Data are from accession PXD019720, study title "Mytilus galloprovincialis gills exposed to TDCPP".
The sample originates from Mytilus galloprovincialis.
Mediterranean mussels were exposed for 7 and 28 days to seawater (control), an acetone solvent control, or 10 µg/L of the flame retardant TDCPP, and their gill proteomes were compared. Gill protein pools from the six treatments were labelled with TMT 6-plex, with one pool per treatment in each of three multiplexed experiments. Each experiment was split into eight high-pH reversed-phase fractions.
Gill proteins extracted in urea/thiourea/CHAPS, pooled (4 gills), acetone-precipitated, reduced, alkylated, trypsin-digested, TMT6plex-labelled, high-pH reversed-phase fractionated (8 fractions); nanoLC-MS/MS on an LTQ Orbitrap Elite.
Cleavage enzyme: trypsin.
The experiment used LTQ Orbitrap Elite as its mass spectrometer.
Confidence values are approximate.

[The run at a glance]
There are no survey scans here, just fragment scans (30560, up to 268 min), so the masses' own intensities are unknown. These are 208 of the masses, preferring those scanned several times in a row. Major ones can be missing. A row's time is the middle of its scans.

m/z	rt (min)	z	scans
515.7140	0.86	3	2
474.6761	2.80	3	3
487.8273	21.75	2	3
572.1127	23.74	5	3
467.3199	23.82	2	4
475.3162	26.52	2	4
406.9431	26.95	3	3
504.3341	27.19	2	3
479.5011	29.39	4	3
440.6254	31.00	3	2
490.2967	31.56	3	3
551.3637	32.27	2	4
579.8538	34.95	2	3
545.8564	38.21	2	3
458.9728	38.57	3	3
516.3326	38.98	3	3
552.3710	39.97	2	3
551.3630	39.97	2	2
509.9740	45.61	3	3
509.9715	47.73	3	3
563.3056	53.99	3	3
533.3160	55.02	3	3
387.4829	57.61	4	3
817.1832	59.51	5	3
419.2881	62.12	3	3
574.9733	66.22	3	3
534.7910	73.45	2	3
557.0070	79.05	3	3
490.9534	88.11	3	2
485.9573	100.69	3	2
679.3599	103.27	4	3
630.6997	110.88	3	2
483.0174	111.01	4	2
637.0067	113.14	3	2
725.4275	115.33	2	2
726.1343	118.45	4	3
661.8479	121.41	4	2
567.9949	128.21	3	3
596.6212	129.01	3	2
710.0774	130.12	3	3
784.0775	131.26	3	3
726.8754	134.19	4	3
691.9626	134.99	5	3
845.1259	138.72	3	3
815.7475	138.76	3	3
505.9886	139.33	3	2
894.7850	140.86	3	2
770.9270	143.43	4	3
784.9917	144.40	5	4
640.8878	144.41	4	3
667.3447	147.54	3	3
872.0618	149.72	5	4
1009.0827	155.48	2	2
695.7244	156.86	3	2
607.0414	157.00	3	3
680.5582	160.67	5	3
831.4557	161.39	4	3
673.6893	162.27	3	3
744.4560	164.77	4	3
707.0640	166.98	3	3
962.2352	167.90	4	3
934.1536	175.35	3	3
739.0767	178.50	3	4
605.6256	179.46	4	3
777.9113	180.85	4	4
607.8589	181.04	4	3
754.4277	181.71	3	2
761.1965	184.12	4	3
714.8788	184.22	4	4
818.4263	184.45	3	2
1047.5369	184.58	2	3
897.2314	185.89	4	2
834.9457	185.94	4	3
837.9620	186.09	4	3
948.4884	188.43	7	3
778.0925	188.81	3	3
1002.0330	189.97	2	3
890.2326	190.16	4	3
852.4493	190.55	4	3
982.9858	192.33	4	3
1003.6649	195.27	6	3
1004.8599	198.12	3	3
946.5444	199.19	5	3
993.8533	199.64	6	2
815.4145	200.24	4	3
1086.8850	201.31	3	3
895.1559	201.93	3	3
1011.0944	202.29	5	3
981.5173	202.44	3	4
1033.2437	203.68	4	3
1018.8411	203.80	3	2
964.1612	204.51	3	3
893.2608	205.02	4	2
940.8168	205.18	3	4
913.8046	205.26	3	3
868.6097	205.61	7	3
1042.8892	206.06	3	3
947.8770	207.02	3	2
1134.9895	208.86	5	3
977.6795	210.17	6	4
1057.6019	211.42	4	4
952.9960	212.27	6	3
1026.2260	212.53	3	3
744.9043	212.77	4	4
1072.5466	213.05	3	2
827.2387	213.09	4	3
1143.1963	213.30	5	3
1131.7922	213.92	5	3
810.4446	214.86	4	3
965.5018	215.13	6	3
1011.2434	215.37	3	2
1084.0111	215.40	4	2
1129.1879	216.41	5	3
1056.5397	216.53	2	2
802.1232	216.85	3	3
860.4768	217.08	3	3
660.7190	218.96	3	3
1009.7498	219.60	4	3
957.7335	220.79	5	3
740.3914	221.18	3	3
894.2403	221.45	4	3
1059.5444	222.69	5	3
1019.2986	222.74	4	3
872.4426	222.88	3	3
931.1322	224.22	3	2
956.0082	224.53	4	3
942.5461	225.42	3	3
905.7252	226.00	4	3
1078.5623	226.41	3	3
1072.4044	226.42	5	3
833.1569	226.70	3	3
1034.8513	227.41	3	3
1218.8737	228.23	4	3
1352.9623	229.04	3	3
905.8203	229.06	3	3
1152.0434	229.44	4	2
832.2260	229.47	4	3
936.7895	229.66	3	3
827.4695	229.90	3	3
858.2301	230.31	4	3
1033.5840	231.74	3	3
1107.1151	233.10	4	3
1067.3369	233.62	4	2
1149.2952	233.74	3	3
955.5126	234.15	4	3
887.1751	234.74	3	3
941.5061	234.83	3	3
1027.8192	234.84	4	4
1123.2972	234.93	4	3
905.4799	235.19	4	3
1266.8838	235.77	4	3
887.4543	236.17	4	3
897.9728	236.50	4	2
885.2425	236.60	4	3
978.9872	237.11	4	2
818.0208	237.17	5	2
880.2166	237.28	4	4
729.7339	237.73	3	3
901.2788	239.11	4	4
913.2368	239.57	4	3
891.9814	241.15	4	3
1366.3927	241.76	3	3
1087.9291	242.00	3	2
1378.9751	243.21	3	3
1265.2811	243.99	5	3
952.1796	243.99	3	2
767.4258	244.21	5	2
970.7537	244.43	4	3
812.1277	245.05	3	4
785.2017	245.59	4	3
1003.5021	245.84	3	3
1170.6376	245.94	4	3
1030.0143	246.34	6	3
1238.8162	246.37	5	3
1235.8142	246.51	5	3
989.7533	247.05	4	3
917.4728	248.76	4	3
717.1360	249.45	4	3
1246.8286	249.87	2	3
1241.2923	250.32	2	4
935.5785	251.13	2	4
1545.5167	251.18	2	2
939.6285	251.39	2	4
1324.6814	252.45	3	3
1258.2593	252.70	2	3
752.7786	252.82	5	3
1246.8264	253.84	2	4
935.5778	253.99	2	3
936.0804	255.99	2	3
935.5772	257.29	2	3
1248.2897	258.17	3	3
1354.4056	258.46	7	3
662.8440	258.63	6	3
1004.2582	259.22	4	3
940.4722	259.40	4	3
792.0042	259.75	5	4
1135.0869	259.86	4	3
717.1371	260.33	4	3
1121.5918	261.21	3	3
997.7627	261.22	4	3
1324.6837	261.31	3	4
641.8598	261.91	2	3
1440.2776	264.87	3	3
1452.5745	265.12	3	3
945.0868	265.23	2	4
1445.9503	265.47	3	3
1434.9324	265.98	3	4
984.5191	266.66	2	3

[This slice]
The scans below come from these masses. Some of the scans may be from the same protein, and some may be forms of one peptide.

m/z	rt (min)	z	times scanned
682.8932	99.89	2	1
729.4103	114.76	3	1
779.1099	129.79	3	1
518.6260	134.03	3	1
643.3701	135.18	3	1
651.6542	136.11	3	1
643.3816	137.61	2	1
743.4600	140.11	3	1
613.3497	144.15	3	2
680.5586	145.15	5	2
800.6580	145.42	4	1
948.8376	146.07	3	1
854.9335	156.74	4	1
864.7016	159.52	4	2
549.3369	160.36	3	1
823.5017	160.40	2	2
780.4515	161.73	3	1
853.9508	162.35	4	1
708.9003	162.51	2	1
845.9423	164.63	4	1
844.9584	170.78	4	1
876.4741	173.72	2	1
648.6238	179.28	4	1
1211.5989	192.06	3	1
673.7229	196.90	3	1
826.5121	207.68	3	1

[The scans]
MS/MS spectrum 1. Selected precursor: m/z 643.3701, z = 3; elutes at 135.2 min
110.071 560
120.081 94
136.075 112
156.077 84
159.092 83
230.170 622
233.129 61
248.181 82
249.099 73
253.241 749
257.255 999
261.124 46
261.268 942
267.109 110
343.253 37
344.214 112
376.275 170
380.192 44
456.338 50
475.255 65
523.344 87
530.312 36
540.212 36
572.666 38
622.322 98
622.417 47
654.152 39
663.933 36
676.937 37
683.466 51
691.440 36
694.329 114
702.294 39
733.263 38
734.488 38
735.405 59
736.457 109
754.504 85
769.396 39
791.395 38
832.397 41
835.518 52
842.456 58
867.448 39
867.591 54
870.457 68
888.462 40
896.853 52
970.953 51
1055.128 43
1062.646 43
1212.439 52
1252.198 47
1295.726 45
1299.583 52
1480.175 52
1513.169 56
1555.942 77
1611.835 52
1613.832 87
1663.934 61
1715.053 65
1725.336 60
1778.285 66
Peak assignments:
mz,ion
376.275,y1
1062.646,y5
344.214,b1
475.255,b2
622.322,b3
735.405,b4
120.081,imm. F
230.170,tag ion
ID: (+229.16)-NMFLMVDK(+229.16)DK(+229.16) [90%]

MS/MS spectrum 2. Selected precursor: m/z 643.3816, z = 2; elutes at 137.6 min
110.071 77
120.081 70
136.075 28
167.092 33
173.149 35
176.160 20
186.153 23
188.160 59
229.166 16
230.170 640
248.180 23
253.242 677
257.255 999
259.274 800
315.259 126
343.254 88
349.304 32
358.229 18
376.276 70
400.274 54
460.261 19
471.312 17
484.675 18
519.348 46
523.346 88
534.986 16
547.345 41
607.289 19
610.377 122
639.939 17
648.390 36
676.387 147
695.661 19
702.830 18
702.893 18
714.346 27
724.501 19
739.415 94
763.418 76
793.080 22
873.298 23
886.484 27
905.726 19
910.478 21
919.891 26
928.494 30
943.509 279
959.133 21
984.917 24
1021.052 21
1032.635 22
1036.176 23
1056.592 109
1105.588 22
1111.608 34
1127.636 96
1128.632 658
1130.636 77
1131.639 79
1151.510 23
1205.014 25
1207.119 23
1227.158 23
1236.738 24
Peak assignments:
mz,ion
376.276,y1
523.346,y2
610.377,y3
739.415,y4
886.484,y5
943.509,y6
343.254,b1
400.274,b2
547.345,b3
676.387,b4
763.418,b5
910.478,b6
315.259,a1
519.348,a3
648.390,a4
120.081,imm. F
230.170,tag ion
ID: (+229.16)-IGFESFK(+229.16) [99%]

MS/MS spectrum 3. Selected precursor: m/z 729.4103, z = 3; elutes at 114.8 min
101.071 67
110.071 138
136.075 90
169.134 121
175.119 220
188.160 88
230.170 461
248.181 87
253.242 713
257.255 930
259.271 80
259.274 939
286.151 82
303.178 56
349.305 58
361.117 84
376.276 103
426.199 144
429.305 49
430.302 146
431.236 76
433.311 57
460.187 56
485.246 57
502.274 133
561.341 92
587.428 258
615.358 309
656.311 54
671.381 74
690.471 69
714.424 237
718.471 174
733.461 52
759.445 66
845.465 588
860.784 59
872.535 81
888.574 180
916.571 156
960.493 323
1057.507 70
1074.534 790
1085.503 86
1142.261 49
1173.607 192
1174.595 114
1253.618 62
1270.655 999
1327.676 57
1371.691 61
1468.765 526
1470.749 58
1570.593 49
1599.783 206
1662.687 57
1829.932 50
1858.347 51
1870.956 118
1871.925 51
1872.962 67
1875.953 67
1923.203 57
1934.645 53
Peak assignments:
mz,ion
175.119,y1
303.178,y2
431.236,y3
502.274,y4
615.358,y5
714.424,y6
845.465,y7
960.493,y8
1074.534,y9
1173.607,y10
1270.655,y11
1371.691,y12
1468.765,y13
1599.783,y14
587.428,b1
718.471,b2
916.571,b4
671.381,b8^2
286.151,y2-NH3
485.246,y4-NH3
1057.507,y9-NH3
1253.618,y11-NH3
690.471,a2
888.574,a4
361.117,NDM internal
426.199,PVND internal
460.187,VNDM internal
656.311,PVNDMV internal
101.071,imm. Q
230.170,tag ion
ID: (+229.16)-K(+229.16)MPTPVNDMVLAQQR [99%]

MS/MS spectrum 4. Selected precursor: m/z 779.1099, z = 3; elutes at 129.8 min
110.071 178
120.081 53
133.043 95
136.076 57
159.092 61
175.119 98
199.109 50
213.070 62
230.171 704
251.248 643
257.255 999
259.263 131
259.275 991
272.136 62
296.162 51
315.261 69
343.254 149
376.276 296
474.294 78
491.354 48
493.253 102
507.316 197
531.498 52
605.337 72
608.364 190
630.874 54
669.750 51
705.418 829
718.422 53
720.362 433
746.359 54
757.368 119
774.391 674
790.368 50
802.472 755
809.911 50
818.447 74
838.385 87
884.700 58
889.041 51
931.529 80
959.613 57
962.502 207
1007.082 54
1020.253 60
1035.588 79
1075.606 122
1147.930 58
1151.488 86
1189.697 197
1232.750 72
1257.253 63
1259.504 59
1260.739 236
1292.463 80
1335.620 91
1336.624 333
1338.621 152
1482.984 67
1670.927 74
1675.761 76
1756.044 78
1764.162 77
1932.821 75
Peak assignments:
mz,ion
376.276,y1
507.316,y2
608.364,y3
705.418,y4
802.472,y5
962.502,y6
1189.697,b6
1260.739,b7
630.874,b7^2
1232.750,a7
296.162,PPT internal
133.043,imm. C(cam)
230.171,tag ion
ID: (+229.16)-MQK(+229.16)EITALC(+57.02)PPTMK(+229.16) [99%]

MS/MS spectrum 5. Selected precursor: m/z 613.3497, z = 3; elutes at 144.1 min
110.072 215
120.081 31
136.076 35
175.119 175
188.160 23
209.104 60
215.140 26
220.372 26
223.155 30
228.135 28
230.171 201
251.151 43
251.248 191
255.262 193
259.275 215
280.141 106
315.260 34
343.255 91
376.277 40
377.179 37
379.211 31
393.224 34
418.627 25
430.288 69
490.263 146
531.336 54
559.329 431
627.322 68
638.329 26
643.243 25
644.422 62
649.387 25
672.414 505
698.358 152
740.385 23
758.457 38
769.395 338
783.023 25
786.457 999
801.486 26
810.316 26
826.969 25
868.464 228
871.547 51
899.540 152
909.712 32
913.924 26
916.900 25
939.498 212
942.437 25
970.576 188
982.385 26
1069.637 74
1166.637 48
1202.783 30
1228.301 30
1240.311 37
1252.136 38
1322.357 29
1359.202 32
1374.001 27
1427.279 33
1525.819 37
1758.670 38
Peak assignments:
mz,ion
175.119,y1
377.179,y3
490.263,y4
627.322,y5
698.358,y6
769.395,y7
868.464,y8
939.498,y9
1166.637,y11
343.255,b1
430.288,b2
559.329,b3
672.414,b4
786.457,b5
899.540,b6
970.576,b7
1069.637,b8
315.260,a1
531.336,a3
644.422,a4
758.457,a5
871.547,a6
209.104,AH internal
223.155,HI-CO internal
228.135,LN internal
251.151,HI internal
280.141,AAH internal
379.211,VAAH internal
393.224,AAHI internal
110.072,imm. H
230.171,tag ion
ID: (+229.16)-ISELNLAVAAHISDR [99%]

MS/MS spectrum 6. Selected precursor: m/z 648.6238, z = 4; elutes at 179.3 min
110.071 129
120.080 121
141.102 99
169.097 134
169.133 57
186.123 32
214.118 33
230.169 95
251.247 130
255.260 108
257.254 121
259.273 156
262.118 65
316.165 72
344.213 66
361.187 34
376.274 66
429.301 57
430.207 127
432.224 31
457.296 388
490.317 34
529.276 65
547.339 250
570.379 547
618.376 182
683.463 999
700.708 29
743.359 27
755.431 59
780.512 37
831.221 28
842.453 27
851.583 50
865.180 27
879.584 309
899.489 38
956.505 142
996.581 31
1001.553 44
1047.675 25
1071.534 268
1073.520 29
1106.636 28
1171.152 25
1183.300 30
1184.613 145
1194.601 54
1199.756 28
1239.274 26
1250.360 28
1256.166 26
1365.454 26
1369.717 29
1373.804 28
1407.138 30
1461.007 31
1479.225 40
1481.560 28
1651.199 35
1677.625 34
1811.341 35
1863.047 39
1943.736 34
Peak assignments: -
ID: none found

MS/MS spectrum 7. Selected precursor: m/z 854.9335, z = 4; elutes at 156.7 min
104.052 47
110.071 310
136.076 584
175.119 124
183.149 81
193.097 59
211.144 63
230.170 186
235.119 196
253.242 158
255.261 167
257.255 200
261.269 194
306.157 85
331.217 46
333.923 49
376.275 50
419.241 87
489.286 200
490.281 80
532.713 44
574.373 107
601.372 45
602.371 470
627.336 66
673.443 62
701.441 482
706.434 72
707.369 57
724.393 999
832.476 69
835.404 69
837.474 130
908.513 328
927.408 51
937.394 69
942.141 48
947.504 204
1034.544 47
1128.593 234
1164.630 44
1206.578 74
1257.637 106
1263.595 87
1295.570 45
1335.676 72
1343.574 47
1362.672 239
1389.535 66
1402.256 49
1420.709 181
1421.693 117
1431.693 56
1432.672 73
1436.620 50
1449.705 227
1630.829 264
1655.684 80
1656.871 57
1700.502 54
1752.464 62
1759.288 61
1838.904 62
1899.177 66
Peak assignments:
mz,ion
175.119,y1
306.157,y2
419.241,y3
490.281,y4
627.336,y5
724.393,y6
837.474,y7
908.513,y8
1128.593,y10
1257.637,y11
1420.709,y12
1630.829,y14
331.217,b1
489.286,b3
602.371,b4
701.441,b5
832.476,b6
947.504,b7
1034.544,b8
1206.578,b10
1263.595,b11
1362.672,b12
1449.705,b13
707.369,y6-NH3
1431.693,b13-H2O
835.404,b15-H2O^2
574.373,a4
673.443,a5
183.149,PI-CO internal
211.144,PI internal
235.119,PH internal
104.052,imm. M
110.071,imm. H
136.076,imm. Y
230.170,tag ion
ID: (+229.16)-TTGIVMDSGDGVSHTVPIYEGYALPHAIMR [99%]

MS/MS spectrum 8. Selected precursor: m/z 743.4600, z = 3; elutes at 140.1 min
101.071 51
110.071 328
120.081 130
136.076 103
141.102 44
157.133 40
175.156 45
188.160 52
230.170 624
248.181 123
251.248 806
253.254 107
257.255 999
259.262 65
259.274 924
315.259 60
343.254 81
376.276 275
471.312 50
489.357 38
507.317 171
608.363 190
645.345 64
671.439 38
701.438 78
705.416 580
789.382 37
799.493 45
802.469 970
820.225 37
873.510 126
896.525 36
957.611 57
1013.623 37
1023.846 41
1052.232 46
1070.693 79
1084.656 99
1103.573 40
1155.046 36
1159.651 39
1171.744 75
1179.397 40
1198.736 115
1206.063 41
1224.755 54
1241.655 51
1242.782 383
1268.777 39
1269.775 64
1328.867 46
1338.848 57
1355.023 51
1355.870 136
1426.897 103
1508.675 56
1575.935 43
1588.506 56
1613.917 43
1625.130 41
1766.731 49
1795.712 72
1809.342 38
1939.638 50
Peak assignments:
mz,ion
376.276,y1
507.317,y2
608.363,y3
705.416,y4
802.469,y5
873.510,y6
343.254,b1
471.312,b2
957.611,b4
1070.693,b5
1171.744,b6
1242.782,b7
1355.870,b8
1426.897,b9
1338.848,b8-NH3
315.259,a1
701.438,K(+229.16)EIT internal
101.071,imm. Q
230.170,tag ion
ID: (+229.16)-IQK(+229.16)EITALAPPTMK(+229.16) [99%]

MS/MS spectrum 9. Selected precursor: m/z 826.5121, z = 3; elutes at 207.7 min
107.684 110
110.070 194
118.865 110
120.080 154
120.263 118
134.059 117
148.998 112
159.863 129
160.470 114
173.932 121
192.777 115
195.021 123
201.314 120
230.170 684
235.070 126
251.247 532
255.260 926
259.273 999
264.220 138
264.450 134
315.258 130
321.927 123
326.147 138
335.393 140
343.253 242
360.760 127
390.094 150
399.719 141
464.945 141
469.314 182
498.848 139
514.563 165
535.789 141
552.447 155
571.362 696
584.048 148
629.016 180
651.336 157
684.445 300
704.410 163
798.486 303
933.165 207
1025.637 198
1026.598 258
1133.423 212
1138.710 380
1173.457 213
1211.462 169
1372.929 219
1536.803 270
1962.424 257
Peak assignments:
mz,ion
1025.637,y4
1138.710,y5
343.253,b1
571.362,b3
684.445,b4
798.486,b5
1026.598,b7
315.258,a1
230.170,tag ion
ID: (+229.16)-ILDINLDTIVLEYK(+229.16)K(+229.16) [99%]

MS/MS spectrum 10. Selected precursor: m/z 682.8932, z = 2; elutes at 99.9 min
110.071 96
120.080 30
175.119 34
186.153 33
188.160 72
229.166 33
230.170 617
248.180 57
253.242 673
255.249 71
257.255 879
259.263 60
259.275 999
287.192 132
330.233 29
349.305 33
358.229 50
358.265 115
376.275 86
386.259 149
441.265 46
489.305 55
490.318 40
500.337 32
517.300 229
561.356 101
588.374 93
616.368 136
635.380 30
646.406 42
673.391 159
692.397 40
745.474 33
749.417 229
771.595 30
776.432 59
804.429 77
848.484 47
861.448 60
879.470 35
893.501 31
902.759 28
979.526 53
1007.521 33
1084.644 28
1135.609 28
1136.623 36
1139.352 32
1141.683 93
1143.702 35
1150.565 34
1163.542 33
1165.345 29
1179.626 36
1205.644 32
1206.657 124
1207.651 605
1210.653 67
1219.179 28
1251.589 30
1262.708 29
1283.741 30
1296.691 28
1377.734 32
Peak assignments:
mz,ion
376.275,y1
561.356,y3
692.397,y4
749.417,y5
848.484,y6
979.526,y7
287.192,b1
386.259,b2
517.300,b3
616.368,b4
673.391,b5
804.429,b6
861.448,b7
358.265,a2
489.305,a3
588.374,a4
776.432,a6
230.170,tag ion
ID: (+229.16)-GVMVGMGQK(+229.16) [99%]

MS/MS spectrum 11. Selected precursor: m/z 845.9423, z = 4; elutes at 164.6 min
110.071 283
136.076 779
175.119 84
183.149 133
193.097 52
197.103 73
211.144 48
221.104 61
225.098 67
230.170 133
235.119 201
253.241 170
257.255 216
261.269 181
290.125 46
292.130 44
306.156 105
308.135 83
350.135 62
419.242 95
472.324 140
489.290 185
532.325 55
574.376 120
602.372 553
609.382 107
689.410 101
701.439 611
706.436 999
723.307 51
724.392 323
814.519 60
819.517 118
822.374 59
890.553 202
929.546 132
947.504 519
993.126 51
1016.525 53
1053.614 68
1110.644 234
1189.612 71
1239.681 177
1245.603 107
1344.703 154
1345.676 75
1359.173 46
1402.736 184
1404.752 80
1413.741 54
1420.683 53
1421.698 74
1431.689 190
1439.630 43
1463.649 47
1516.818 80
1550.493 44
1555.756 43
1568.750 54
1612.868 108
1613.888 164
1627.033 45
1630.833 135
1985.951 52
Peak assignments:
mz,ion
175.119,y1
472.324,y4
609.382,y5
706.436,y6
819.517,y7
890.553,y8
1053.614,y9
1110.644,y10
1239.681,y11
1402.736,y12
1612.868,y14
489.290,b3
602.372,b4
701.439,b5
947.504,b7
1016.525,b8
1245.603,b11
1431.689,b13
1568.750,b14
689.410,y6-NH3
574.376,a4
183.149,PI-CO internal
197.103,SH-CO internal
211.144,PI internal
225.098,SH internal
235.119,PH internal
292.130,GYA internal
306.156,PHA internal
350.135,YEG internal
419.242,ALPH internal
532.325,PHAIL internal
110.071,imm. H
136.076,imm. Y
230.170,tag ion
ID: (+229.16)-TTGIVMDS(-18.01)GDGVSHTVPIYEGYALPHAILR [65%]; else (+229.16)-TTGIVMDSGDGVS(-18.01)HTVPIYEGYALPHAILR [15%]; else (+229.16)-TTGIVMDSGD(-18.01)GVSHTVPIYEGYALPHAILR [5%]
The site of the modification is ambiguous.

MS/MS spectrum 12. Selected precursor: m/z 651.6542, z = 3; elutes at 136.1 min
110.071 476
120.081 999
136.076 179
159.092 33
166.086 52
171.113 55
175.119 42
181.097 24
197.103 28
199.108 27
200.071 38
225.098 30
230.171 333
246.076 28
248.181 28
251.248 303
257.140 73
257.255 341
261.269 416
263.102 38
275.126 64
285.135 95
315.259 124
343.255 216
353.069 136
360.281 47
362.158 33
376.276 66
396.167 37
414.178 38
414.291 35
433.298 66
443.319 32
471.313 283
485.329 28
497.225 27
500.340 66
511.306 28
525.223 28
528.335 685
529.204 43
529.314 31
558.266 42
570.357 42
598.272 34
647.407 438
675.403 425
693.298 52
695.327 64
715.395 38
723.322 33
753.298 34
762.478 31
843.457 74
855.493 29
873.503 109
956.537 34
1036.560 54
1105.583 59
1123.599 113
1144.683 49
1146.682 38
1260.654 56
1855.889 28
Peak assignments:
mz,ion
166.086,y1
693.298,y5
343.255,b1
471.313,b2
528.335,b3
675.403,b4
873.503,b6
1036.560,b7
1123.599,b8
1260.654,b9
263.102,y2-NH3
511.306,b3-NH3
855.493,b6-H2O
1105.583,b8-H2O
315.259,a1
443.319,a2
500.340,a3
647.407,a4
171.113,PT-CO internal
181.097,PT-H2O internal
197.103,SH-CO internal
199.108,PT internal
225.098,SH internal
257.140,HF-CO internal
275.126,HH internal
285.135,HF internal
362.158,SHH internal
396.167,HFE-H2O internal
414.178,HFE internal
525.223,YSHH internal
723.322,PTYSHH internal
110.071,imm. H
120.081,imm. F
136.076,imm. Y
230.171,tag ion
ID: (+229.16)-LQGFPTYSHHFENF [99%]

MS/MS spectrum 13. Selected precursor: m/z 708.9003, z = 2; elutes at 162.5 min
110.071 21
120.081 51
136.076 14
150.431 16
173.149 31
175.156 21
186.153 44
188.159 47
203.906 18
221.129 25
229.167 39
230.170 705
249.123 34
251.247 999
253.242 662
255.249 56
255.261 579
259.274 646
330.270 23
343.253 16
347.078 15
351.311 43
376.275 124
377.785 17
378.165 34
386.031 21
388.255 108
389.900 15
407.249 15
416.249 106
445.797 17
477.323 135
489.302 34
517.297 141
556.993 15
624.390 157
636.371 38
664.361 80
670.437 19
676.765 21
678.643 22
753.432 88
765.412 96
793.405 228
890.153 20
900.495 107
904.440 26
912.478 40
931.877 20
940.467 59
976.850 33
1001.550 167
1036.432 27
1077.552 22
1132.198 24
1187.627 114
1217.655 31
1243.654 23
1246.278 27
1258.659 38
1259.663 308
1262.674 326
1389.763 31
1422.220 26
Peak assignments:
mz,ion
376.275,y1
477.323,y2
624.390,y3
753.432,y4
900.495,y5
1001.550,y6
416.249,b1
517.297,b2
664.361,b3
793.405,b4
940.467,b5
388.255,a1
489.302,a2
636.371,a3
765.412,a4
912.478,a5
378.165,TFE internal
120.081,imm. F
230.170,tag ion
ID: (+229.16)-WTFEFTK(+229.16) [99%]

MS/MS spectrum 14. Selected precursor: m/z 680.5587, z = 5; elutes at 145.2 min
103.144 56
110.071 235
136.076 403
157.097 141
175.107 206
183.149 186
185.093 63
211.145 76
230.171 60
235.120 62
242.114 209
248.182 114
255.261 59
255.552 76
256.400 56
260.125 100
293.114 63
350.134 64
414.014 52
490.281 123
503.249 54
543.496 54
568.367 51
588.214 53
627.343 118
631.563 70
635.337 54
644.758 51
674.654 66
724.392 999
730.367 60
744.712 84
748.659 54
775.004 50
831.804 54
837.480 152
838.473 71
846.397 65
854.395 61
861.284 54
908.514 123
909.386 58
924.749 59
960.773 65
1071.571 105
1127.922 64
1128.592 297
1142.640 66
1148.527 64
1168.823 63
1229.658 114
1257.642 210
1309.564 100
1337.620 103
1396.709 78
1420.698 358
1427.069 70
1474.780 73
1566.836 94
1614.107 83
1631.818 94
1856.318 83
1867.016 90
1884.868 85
Peak assignments:
mz,ion
490.281,y4
627.343,y5
724.392,y6
837.480,y7
908.514,y8
1071.571,y9
1128.592,y10
1257.642,y11
1420.698,y12
157.097,GV internal
183.149,PI-CO internal
211.145,PI internal
235.120,PH internal
293.114,YE internal
350.134,YEG internal
503.249,PIYE internal
110.071,imm. H
136.076,imm. Y
230.171,tag ion
ID: (+229.16)-TTGIVLDSGDGVSHTVPIYEGYALPHAIMR [90%]

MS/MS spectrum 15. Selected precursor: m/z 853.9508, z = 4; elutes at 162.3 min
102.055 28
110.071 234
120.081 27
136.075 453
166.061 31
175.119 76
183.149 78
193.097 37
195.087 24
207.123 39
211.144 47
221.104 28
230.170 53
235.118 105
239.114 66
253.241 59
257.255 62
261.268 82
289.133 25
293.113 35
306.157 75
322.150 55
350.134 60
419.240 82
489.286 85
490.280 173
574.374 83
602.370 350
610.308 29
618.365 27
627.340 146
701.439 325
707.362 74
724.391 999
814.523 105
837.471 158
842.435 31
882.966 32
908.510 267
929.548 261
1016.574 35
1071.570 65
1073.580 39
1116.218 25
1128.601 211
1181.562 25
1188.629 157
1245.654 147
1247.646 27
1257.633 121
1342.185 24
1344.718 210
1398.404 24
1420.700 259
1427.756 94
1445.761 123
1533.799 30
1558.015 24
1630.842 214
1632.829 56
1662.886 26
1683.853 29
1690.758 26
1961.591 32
Peak assignments:
mz,ion
175.119,y1
306.157,y2
419.240,y3
490.280,y4
627.340,y5
724.391,y6
837.471,y7
908.510,y8
1071.570,y9
1128.601,y10
1257.633,y11
1420.700,y12
1533.799,y13
1630.842,y14
489.286,b3
602.370,b4
701.439,b5
814.523,b6
929.548,b7
1016.574,b8
1188.629,b10
1245.654,b11
1344.718,b12
1445.761,b13
1683.853,b15
842.435,b15^2
289.133,y2-NH3
610.308,y5-NH3
707.362,y6-NH3
1427.756,b13-H2O
882.966,b16-H2O^2
574.374,a4
183.149,PI-CO internal
207.123,PH-CO internal
211.144,PI internal
221.104,TH-H2O internal
235.118,PH internal
239.114,TH internal
293.113,YE internal
350.134,YEG internal
102.055,imm. E
110.071,imm. H
136.075,imm. Y
230.170,tag ion
ID: (+229.16)-TTGIVLDSGDGVTHTVPIYEGYALPHAIMR [99%]

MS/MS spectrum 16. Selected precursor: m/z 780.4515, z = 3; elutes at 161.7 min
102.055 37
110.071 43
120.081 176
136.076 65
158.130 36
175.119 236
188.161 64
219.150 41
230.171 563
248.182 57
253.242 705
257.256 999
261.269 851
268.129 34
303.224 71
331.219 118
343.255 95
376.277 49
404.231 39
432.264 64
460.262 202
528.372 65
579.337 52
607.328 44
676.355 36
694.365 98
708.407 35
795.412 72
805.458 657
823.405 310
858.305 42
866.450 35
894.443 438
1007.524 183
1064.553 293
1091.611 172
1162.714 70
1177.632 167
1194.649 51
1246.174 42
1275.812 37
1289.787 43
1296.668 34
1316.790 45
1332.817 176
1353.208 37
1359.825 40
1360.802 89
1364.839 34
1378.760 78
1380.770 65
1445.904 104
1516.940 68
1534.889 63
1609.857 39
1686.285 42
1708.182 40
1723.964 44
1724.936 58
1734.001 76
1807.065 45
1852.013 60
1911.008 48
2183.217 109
Peak assignments:
mz,ion
175.119,y1
708.407,y6
805.458,y7
1162.714,y8
1275.812,y9
1332.817,y10
1445.904,y11
1516.940,y12
331.219,b1
460.262,b2
607.328,b3
694.365,b4
823.405,b5
894.443,b6
1007.524,b7
1064.553,b8
1177.632,b9
1534.889,b10
404.231,y3-NH3
676.355,b4-H2O
303.224,a1
432.264,a2
579.337,a3
795.412,a5
866.450,a6
528.372,GLK(+229.16) internal
102.055,imm. E
120.081,imm. F
230.171,tag ion
ID: (+229.16)-TEFSEALGLK(+229.16)PTSVFVR [99%]

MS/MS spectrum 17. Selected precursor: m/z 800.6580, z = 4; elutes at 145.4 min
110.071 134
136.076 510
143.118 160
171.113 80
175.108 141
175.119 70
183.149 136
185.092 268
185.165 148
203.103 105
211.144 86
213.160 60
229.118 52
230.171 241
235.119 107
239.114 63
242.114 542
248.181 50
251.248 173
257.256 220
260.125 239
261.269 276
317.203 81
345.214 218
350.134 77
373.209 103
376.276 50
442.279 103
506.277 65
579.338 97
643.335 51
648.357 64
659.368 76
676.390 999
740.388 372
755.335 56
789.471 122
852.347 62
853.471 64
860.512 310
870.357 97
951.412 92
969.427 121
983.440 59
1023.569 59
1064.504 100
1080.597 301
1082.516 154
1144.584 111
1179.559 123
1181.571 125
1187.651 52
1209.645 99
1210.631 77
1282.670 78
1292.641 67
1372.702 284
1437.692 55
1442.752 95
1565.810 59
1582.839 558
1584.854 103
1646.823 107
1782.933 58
Peak assignments:
mz,ion
175.119,y1
506.277,y4
643.335,y5
740.388,y6
853.471,y7
1144.584,y10
1646.823,y14
203.103,b2
260.125,b3
373.209,b4
442.279,y4-CH4SO
579.338,y5-CH4SO
676.390,y6-CH4SO
789.471,y7-CH4SO
860.512,y8-CH4SO
1023.569,y9-CH4SO
1080.597,y10-CH4SO
1209.645,y11-CH4SO
1372.702,y12-CH4SO
1582.839,y14-CH4SO
185.092,b2-H2O
242.114,b3-H2O
175.108,a2
345.214,a4
350.134,YEG internal
110.071,imm. H
136.076,imm. Y
ID: TTGIVLDSGDGVTHTVPIYEGYALPHAIM(+15.99)R [90%]

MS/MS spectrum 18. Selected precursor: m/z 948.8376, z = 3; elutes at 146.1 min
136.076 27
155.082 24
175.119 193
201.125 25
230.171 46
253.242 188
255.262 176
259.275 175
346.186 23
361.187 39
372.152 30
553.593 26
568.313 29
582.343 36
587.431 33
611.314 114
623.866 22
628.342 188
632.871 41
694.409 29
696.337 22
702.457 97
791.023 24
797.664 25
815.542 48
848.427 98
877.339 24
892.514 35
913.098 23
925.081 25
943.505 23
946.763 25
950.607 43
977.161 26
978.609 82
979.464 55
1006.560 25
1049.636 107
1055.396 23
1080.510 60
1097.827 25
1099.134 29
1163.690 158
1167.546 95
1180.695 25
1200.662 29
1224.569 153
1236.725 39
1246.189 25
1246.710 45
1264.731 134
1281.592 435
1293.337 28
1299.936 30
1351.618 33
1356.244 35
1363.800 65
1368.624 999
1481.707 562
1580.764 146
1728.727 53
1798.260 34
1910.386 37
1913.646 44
Peak assignments: -
ID: none found

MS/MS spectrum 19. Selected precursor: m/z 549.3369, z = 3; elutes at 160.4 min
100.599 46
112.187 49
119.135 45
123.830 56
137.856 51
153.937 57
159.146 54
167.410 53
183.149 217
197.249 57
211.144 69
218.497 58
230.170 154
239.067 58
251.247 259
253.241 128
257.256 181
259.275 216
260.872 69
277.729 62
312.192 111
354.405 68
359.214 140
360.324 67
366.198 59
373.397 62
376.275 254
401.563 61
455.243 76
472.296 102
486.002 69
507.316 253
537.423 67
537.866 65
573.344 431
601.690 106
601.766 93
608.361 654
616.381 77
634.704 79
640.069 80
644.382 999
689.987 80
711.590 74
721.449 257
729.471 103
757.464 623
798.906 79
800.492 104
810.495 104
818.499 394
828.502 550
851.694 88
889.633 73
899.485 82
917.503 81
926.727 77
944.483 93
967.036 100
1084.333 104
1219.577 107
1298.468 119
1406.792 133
Peak assignments:
mz,ion
376.275,y1
507.316,y2
608.361,y3
721.449,y4
818.499,y5
359.214,b1
472.296,b2
573.344,b3
644.382,b4
757.464,b5
828.502,b6
800.492,y5-H2O
810.495,b6-H2O
729.471,a5
183.149,PL-CO internal
211.144,PL internal
312.192,PLT internal
230.170,tag ion
ID: (+229.16)-EITALAPLTMK(+229.16) [99%]

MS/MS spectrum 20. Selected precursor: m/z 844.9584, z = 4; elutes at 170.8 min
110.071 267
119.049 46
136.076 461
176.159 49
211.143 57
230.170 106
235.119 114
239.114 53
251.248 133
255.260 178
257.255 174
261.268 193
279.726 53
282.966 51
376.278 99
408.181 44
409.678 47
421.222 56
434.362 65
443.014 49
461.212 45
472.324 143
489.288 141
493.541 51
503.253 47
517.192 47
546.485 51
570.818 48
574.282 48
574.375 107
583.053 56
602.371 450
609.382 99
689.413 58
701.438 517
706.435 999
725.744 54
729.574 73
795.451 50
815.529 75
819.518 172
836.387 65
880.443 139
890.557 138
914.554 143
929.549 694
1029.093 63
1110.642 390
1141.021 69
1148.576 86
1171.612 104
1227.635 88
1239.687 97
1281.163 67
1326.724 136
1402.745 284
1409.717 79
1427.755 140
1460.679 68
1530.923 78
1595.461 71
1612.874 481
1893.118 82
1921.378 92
Peak assignments:
mz,ion
472.324,y4
609.382,y5
706.435,y6
819.518,y7
890.557,y8
1110.642,y10
1239.687,y11
1402.745,y12
1612.874,y14
489.288,b3
602.371,b4
701.438,b5
929.549,b7
1227.635,b11
1427.755,b13
689.413,y6-NH3
574.375,a4
211.143,PI internal
235.119,PH internal
239.114,TH internal
503.253,PIYE internal
110.071,imm. H
136.076,imm. Y
230.170,tag ion
ID: (+229.16)-TTGIVLDS(-18.01)GDGVTHTVPIYEGYALPHAILR [70%]; else (+229.16)-TTGIVLDSGD(-18.01)GVTHTVPIYEGYALPHAILR [10%]
The site of the modification is ambiguous.

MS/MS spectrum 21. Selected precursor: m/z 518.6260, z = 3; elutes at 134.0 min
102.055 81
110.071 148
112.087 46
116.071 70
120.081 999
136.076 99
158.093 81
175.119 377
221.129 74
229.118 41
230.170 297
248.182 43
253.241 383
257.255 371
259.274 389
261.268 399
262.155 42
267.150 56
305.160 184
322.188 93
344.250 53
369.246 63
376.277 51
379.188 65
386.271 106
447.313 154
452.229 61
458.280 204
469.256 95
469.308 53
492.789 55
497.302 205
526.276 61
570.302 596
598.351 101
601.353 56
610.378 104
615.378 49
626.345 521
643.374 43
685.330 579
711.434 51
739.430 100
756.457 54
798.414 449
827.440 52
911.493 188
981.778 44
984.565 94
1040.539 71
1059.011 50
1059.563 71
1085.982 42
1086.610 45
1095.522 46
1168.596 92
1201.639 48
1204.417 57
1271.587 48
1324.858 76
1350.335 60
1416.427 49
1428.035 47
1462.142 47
Peak assignments:
mz,ion
175.119,y1
322.188,y2
469.256,y3
570.302,y4
685.330,y5
798.414,y6
911.493,y7
1040.539,y8
1168.596,y9
386.271,b1
643.374,b3
756.457,b4
984.565,b6
492.789,b6^2
158.093,y1-NH3
305.160,y2-NH3
452.229,y3-NH3
497.302,b2-NH3
626.345,b3-NH3
739.430,b4-NH3
615.378,a3
229.118,LD internal
102.055,imm. E
112.087,imm. R-NH3
120.081,imm. F
230.170,tag ion
ID: (+229.16)-RQELLDTFFR [99%]

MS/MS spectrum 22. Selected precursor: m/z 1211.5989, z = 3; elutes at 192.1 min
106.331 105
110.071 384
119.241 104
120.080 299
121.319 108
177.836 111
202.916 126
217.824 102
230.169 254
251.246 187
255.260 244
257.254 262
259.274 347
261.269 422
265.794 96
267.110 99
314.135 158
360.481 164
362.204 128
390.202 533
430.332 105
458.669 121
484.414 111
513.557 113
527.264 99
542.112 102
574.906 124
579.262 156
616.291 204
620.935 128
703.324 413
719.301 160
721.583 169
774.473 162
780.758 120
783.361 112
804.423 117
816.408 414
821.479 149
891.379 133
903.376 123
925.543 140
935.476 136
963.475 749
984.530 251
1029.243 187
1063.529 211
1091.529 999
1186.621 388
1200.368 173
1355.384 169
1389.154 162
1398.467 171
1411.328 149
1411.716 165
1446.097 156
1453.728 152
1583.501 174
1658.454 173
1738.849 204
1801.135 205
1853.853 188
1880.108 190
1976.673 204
Peak assignments:
mz,ion
821.479,y5
984.530,y6
1186.621,y8
390.202,b1
616.291,b3
703.324,b4
816.408,b5
963.475,b6
1091.529,b7
362.204,a1
935.476,a6
314.135,PES internal
110.071,imm. H
120.080,imm. F
230.169,tag ion
ID: (+229.16)-C(+57.02)PESLFQPSFLGMESAGIHETTYNSIMK(+229.16) [90%]

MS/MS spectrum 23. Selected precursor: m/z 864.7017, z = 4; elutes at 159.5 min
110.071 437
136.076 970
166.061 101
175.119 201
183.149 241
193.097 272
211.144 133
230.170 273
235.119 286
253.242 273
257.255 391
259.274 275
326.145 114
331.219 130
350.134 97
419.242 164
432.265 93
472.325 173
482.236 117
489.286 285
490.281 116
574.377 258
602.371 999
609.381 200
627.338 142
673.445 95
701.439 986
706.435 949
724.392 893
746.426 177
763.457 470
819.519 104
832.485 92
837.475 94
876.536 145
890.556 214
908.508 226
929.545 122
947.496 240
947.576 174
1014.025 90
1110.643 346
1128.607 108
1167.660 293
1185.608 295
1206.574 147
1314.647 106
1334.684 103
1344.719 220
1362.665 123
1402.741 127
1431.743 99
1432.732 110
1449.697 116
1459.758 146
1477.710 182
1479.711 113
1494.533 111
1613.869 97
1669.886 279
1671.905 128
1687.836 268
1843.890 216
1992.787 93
Against scan 14, this peptide measures about 57.02 Da heavier. Shared peaks include scan 14's y4, y5, y6, y7, y8 and y10. Shifted by that mass: scan 14's y11 to 1314.647, y12 to 1477.710.
Peak assignments:
mz,ion
175.119,y1
419.242,y3
490.281,y4
627.338,y5
724.392,y6
837.475,y7
908.508,y8
1128.607,y10
1314.647,y11
1477.710,y12
1687.836,y14
331.219,b1
432.265,b2
489.286,b3
602.371,b4
701.439,b5
929.545,b7
1344.719,b12
1431.743,b13
1669.886,b15
574.377,a4
673.445,a5
183.149,PI-CO internal
211.144,PI internal
235.119,PH internal
326.145,SHT internal
350.134,YE(+57.02) internal
110.071,imm. H
136.076,imm. Y
230.170,tag ion
ID: (+229.16)-TTGIVLDSGDGVSHTVPIYE(+57.02)GYALPHAIMR [60%]

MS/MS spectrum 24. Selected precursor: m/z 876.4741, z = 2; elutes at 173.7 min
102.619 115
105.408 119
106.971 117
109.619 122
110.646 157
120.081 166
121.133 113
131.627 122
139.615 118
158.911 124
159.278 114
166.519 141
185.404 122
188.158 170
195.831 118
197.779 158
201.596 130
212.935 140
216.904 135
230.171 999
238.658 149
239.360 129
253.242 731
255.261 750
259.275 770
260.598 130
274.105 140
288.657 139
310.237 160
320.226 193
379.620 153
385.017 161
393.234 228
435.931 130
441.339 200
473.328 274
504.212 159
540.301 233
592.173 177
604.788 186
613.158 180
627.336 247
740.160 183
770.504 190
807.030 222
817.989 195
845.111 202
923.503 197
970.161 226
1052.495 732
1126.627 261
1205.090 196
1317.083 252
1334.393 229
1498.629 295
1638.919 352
Peak assignments:
mz,ion
473.328,y2
393.234,b1
540.301,b2
627.336,b3
1052.495,b6
120.081,imm. F
230.171,tag ion
ID: (+229.16)-YFSFYDLNPK(+229.16) [90%]

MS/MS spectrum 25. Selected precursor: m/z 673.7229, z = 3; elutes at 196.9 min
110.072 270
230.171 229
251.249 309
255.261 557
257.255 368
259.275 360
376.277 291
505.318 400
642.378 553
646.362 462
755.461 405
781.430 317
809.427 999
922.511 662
Peak assignments:
mz,ion
376.277,y1
505.318,y2
642.378,y3
755.461,y4
646.362,b4
809.427,b5
922.511,b6
781.430,a5
110.072,imm. H
230.171,tag ion
ID: (+229.16)-DLTSYLQTLLHEK(+229.16) [99%]

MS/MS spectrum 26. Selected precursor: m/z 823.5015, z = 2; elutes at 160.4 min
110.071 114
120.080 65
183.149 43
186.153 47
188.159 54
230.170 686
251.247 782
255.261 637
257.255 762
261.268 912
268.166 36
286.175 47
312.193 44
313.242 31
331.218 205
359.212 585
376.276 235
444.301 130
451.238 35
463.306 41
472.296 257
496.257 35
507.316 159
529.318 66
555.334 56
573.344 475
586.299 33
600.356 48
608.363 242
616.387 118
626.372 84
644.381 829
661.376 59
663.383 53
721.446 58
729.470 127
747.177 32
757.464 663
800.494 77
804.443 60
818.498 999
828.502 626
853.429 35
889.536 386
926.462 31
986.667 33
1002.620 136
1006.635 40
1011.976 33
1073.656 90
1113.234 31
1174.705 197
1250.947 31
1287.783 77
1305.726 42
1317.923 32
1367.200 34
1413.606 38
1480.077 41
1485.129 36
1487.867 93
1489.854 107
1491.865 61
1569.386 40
The same neutral mass as scan 19, in a different charge state and at about the same time. The peaks in common include scan 19's b4, b5, b6, y1, y2, y3, y4 and y5.
Peak assignments:
mz,ion
376.276,y1
507.316,y2
608.363,y3
721.446,y4
818.498,y5
889.536,y6
1002.620,y7
1073.656,y8
1174.705,y9
1287.783,y10
359.212,b1
472.296,b2
573.344,b3
644.381,b4
757.464,b5
828.502,b6
800.494,y5-H2O
555.334,b3-H2O
626.372,b4-H2O
331.218,a1
444.301,a2
616.387,a4
729.470,a5
268.166,ITA-H2O internal
286.175,ITA internal
312.193,PLT internal
230.170,tag ion
ID: (+229.16)-EITALAPLTMK(+229.16) [99%]

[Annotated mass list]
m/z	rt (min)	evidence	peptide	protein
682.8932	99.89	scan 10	(+229.16)-GVMVGMGQK(+229.16)	Actin (A0A8B6GYR0)
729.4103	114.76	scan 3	(+229.16)-K(+229.16)MPTPVNDMVLAQQR	Leucine-rich repeat-containing protein 16 (A0A8B6BI20)
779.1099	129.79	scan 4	(+229.16)-MQK(+229.16)EITALC(+57.02)PPTMK(+229.16)	a variant or close relative of Actin (A0A8B6GYR0)
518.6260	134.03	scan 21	(+229.16)-RQELLDTFFR	NAD(P)H oxidase (H2O2-forming) (A0A8B6GX76)
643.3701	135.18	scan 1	(+229.16)-NMFLMVDK(+229.16)DK(+229.16)	NAD(P)H oxidase (H2O2-forming) (A0A8B6GX76)
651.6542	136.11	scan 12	(+229.16)-LQGFPTYSHHFENF	NAD(P)H oxidase (H2O2-forming) (A0A8B6GX76)
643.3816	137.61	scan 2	(+229.16)-IGFESFK(+229.16)	NAD(P)H oxidase (H2O2-forming) (A0A8B6GX76)
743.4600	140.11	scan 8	(+229.16)-IQK(+229.16)EITALAPPTMK(+229.16)	Actin (A0A8B6GYR0)
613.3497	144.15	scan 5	(+229.16)-ISELNLAVAAHISDR	Leucine-rich repeat-containing protein 16 (A0A8B6BI20)
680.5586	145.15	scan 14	(+229.16)-TTGIVLDSGDGVSHTVPIYEGYALPHAIMR	Actin (A0A8B6GYR0)
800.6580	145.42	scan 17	TTGIVLDSGDGVTHTVPIYEGYALPHAIM(+15.99)R	a variant or close relative of Actin (A0A8B6GYR0)
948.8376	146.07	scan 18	unassigned	-
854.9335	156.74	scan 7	(+229.16)-TTGIVMDSGDGVSHTVPIYEGYALPHAIMR	a variant or close relative of Actin (A0A8B6GYR0)
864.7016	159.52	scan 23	(+229.16)-TTGIVLDSGDGVSHTVPIYE(+57.02)GYALPHAIMR (uncertain)	Actin (A0A8B6GYR0), if the peptide is right
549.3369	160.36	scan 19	(+229.16)-EITALAPLTMK(+229.16)	a variant or close relative of Actin (A0A8B6GYR0)
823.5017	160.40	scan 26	(+229.16)-EITALAPLTMK(+229.16)	a variant or close relative of Actin (A0A8B6GYR0)
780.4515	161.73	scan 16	(+229.16)-TEFSEALGLK(+229.16)PTSVFVR	NAD(P)H oxidase (H2O2-forming) (A0A8B6GX76)
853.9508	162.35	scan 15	(+229.16)-TTGIVLDSGDGVTHTVPIYEGYALPHAIMR	a variant or close relative of Actin (A0A8B6GYR0)
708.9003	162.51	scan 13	(+229.16)-WTFEFTK(+229.16)	Lipocalin/cytosolic fatty-acid binding domain-containing protein (A0A8B6DQX4)
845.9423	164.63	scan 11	(+229.16)-TTGIVMDS(-18.01)GDGVSHTVPIYEGYALPHAILR (site uncertain)	a variant or close relative of Actin (A0A8B6GYR0)
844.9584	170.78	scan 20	(+229.16)-TTGIVLDS(-18.01)GDGVTHTVPIYEGYALPHAILR (uncertain)	a variant or close relative of Actin (A0A8B6GYR0), if the peptide is right
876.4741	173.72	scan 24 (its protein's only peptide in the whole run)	(+229.16)-YFSFYDLNPK(+229.16)	Kindlin 2 (A0A8B6HSW4) (rests on one peptide)
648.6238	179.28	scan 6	unassigned	-
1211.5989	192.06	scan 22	(+229.16)-C(+57.02)PESLFQPSFLGMESAGIHETTYNSIMK(+229.16)	a variant or close relative of Actin (A0A8B6GYR0)
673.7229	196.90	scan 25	(+229.16)-DLTSYLQTLLHEK(+229.16)	a variant or close relative of Actin (A0A8B6GYR0)
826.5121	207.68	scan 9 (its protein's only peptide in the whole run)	(+229.16)-ILDINLDTIVLEYK(+229.16)K(+229.16)	Uncharacterized protein (A0A8B6C8J7) (rests on one peptide)

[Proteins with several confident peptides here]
- Scans 1, 2, 12, 16 and 21: 5 peptides of NAD(P)H oxidase (H2O2-forming) (MGAL_10B090349, A0A8B6GX76). These scans cover residues 813-822, 858-884, 968-974 and 1558-1571 of its 1571 residues.
- Scans 3 and 5: 2 peptides of Leucine-rich repeat-containing protein 16 (MGAL_10B003826, A0A8B6BI20). These scans cover residues 644-658 and 841-855 of its 1574 residues.
- Scans 4, 7, 8, 10, 11, 14, 15, 17, 19, 22, 25 and 26: 10 peptides of Actin (MGAL_10B092169A, A0A8B6GYR0) or of its close relatives. Scans 20 and 23 may belong here too.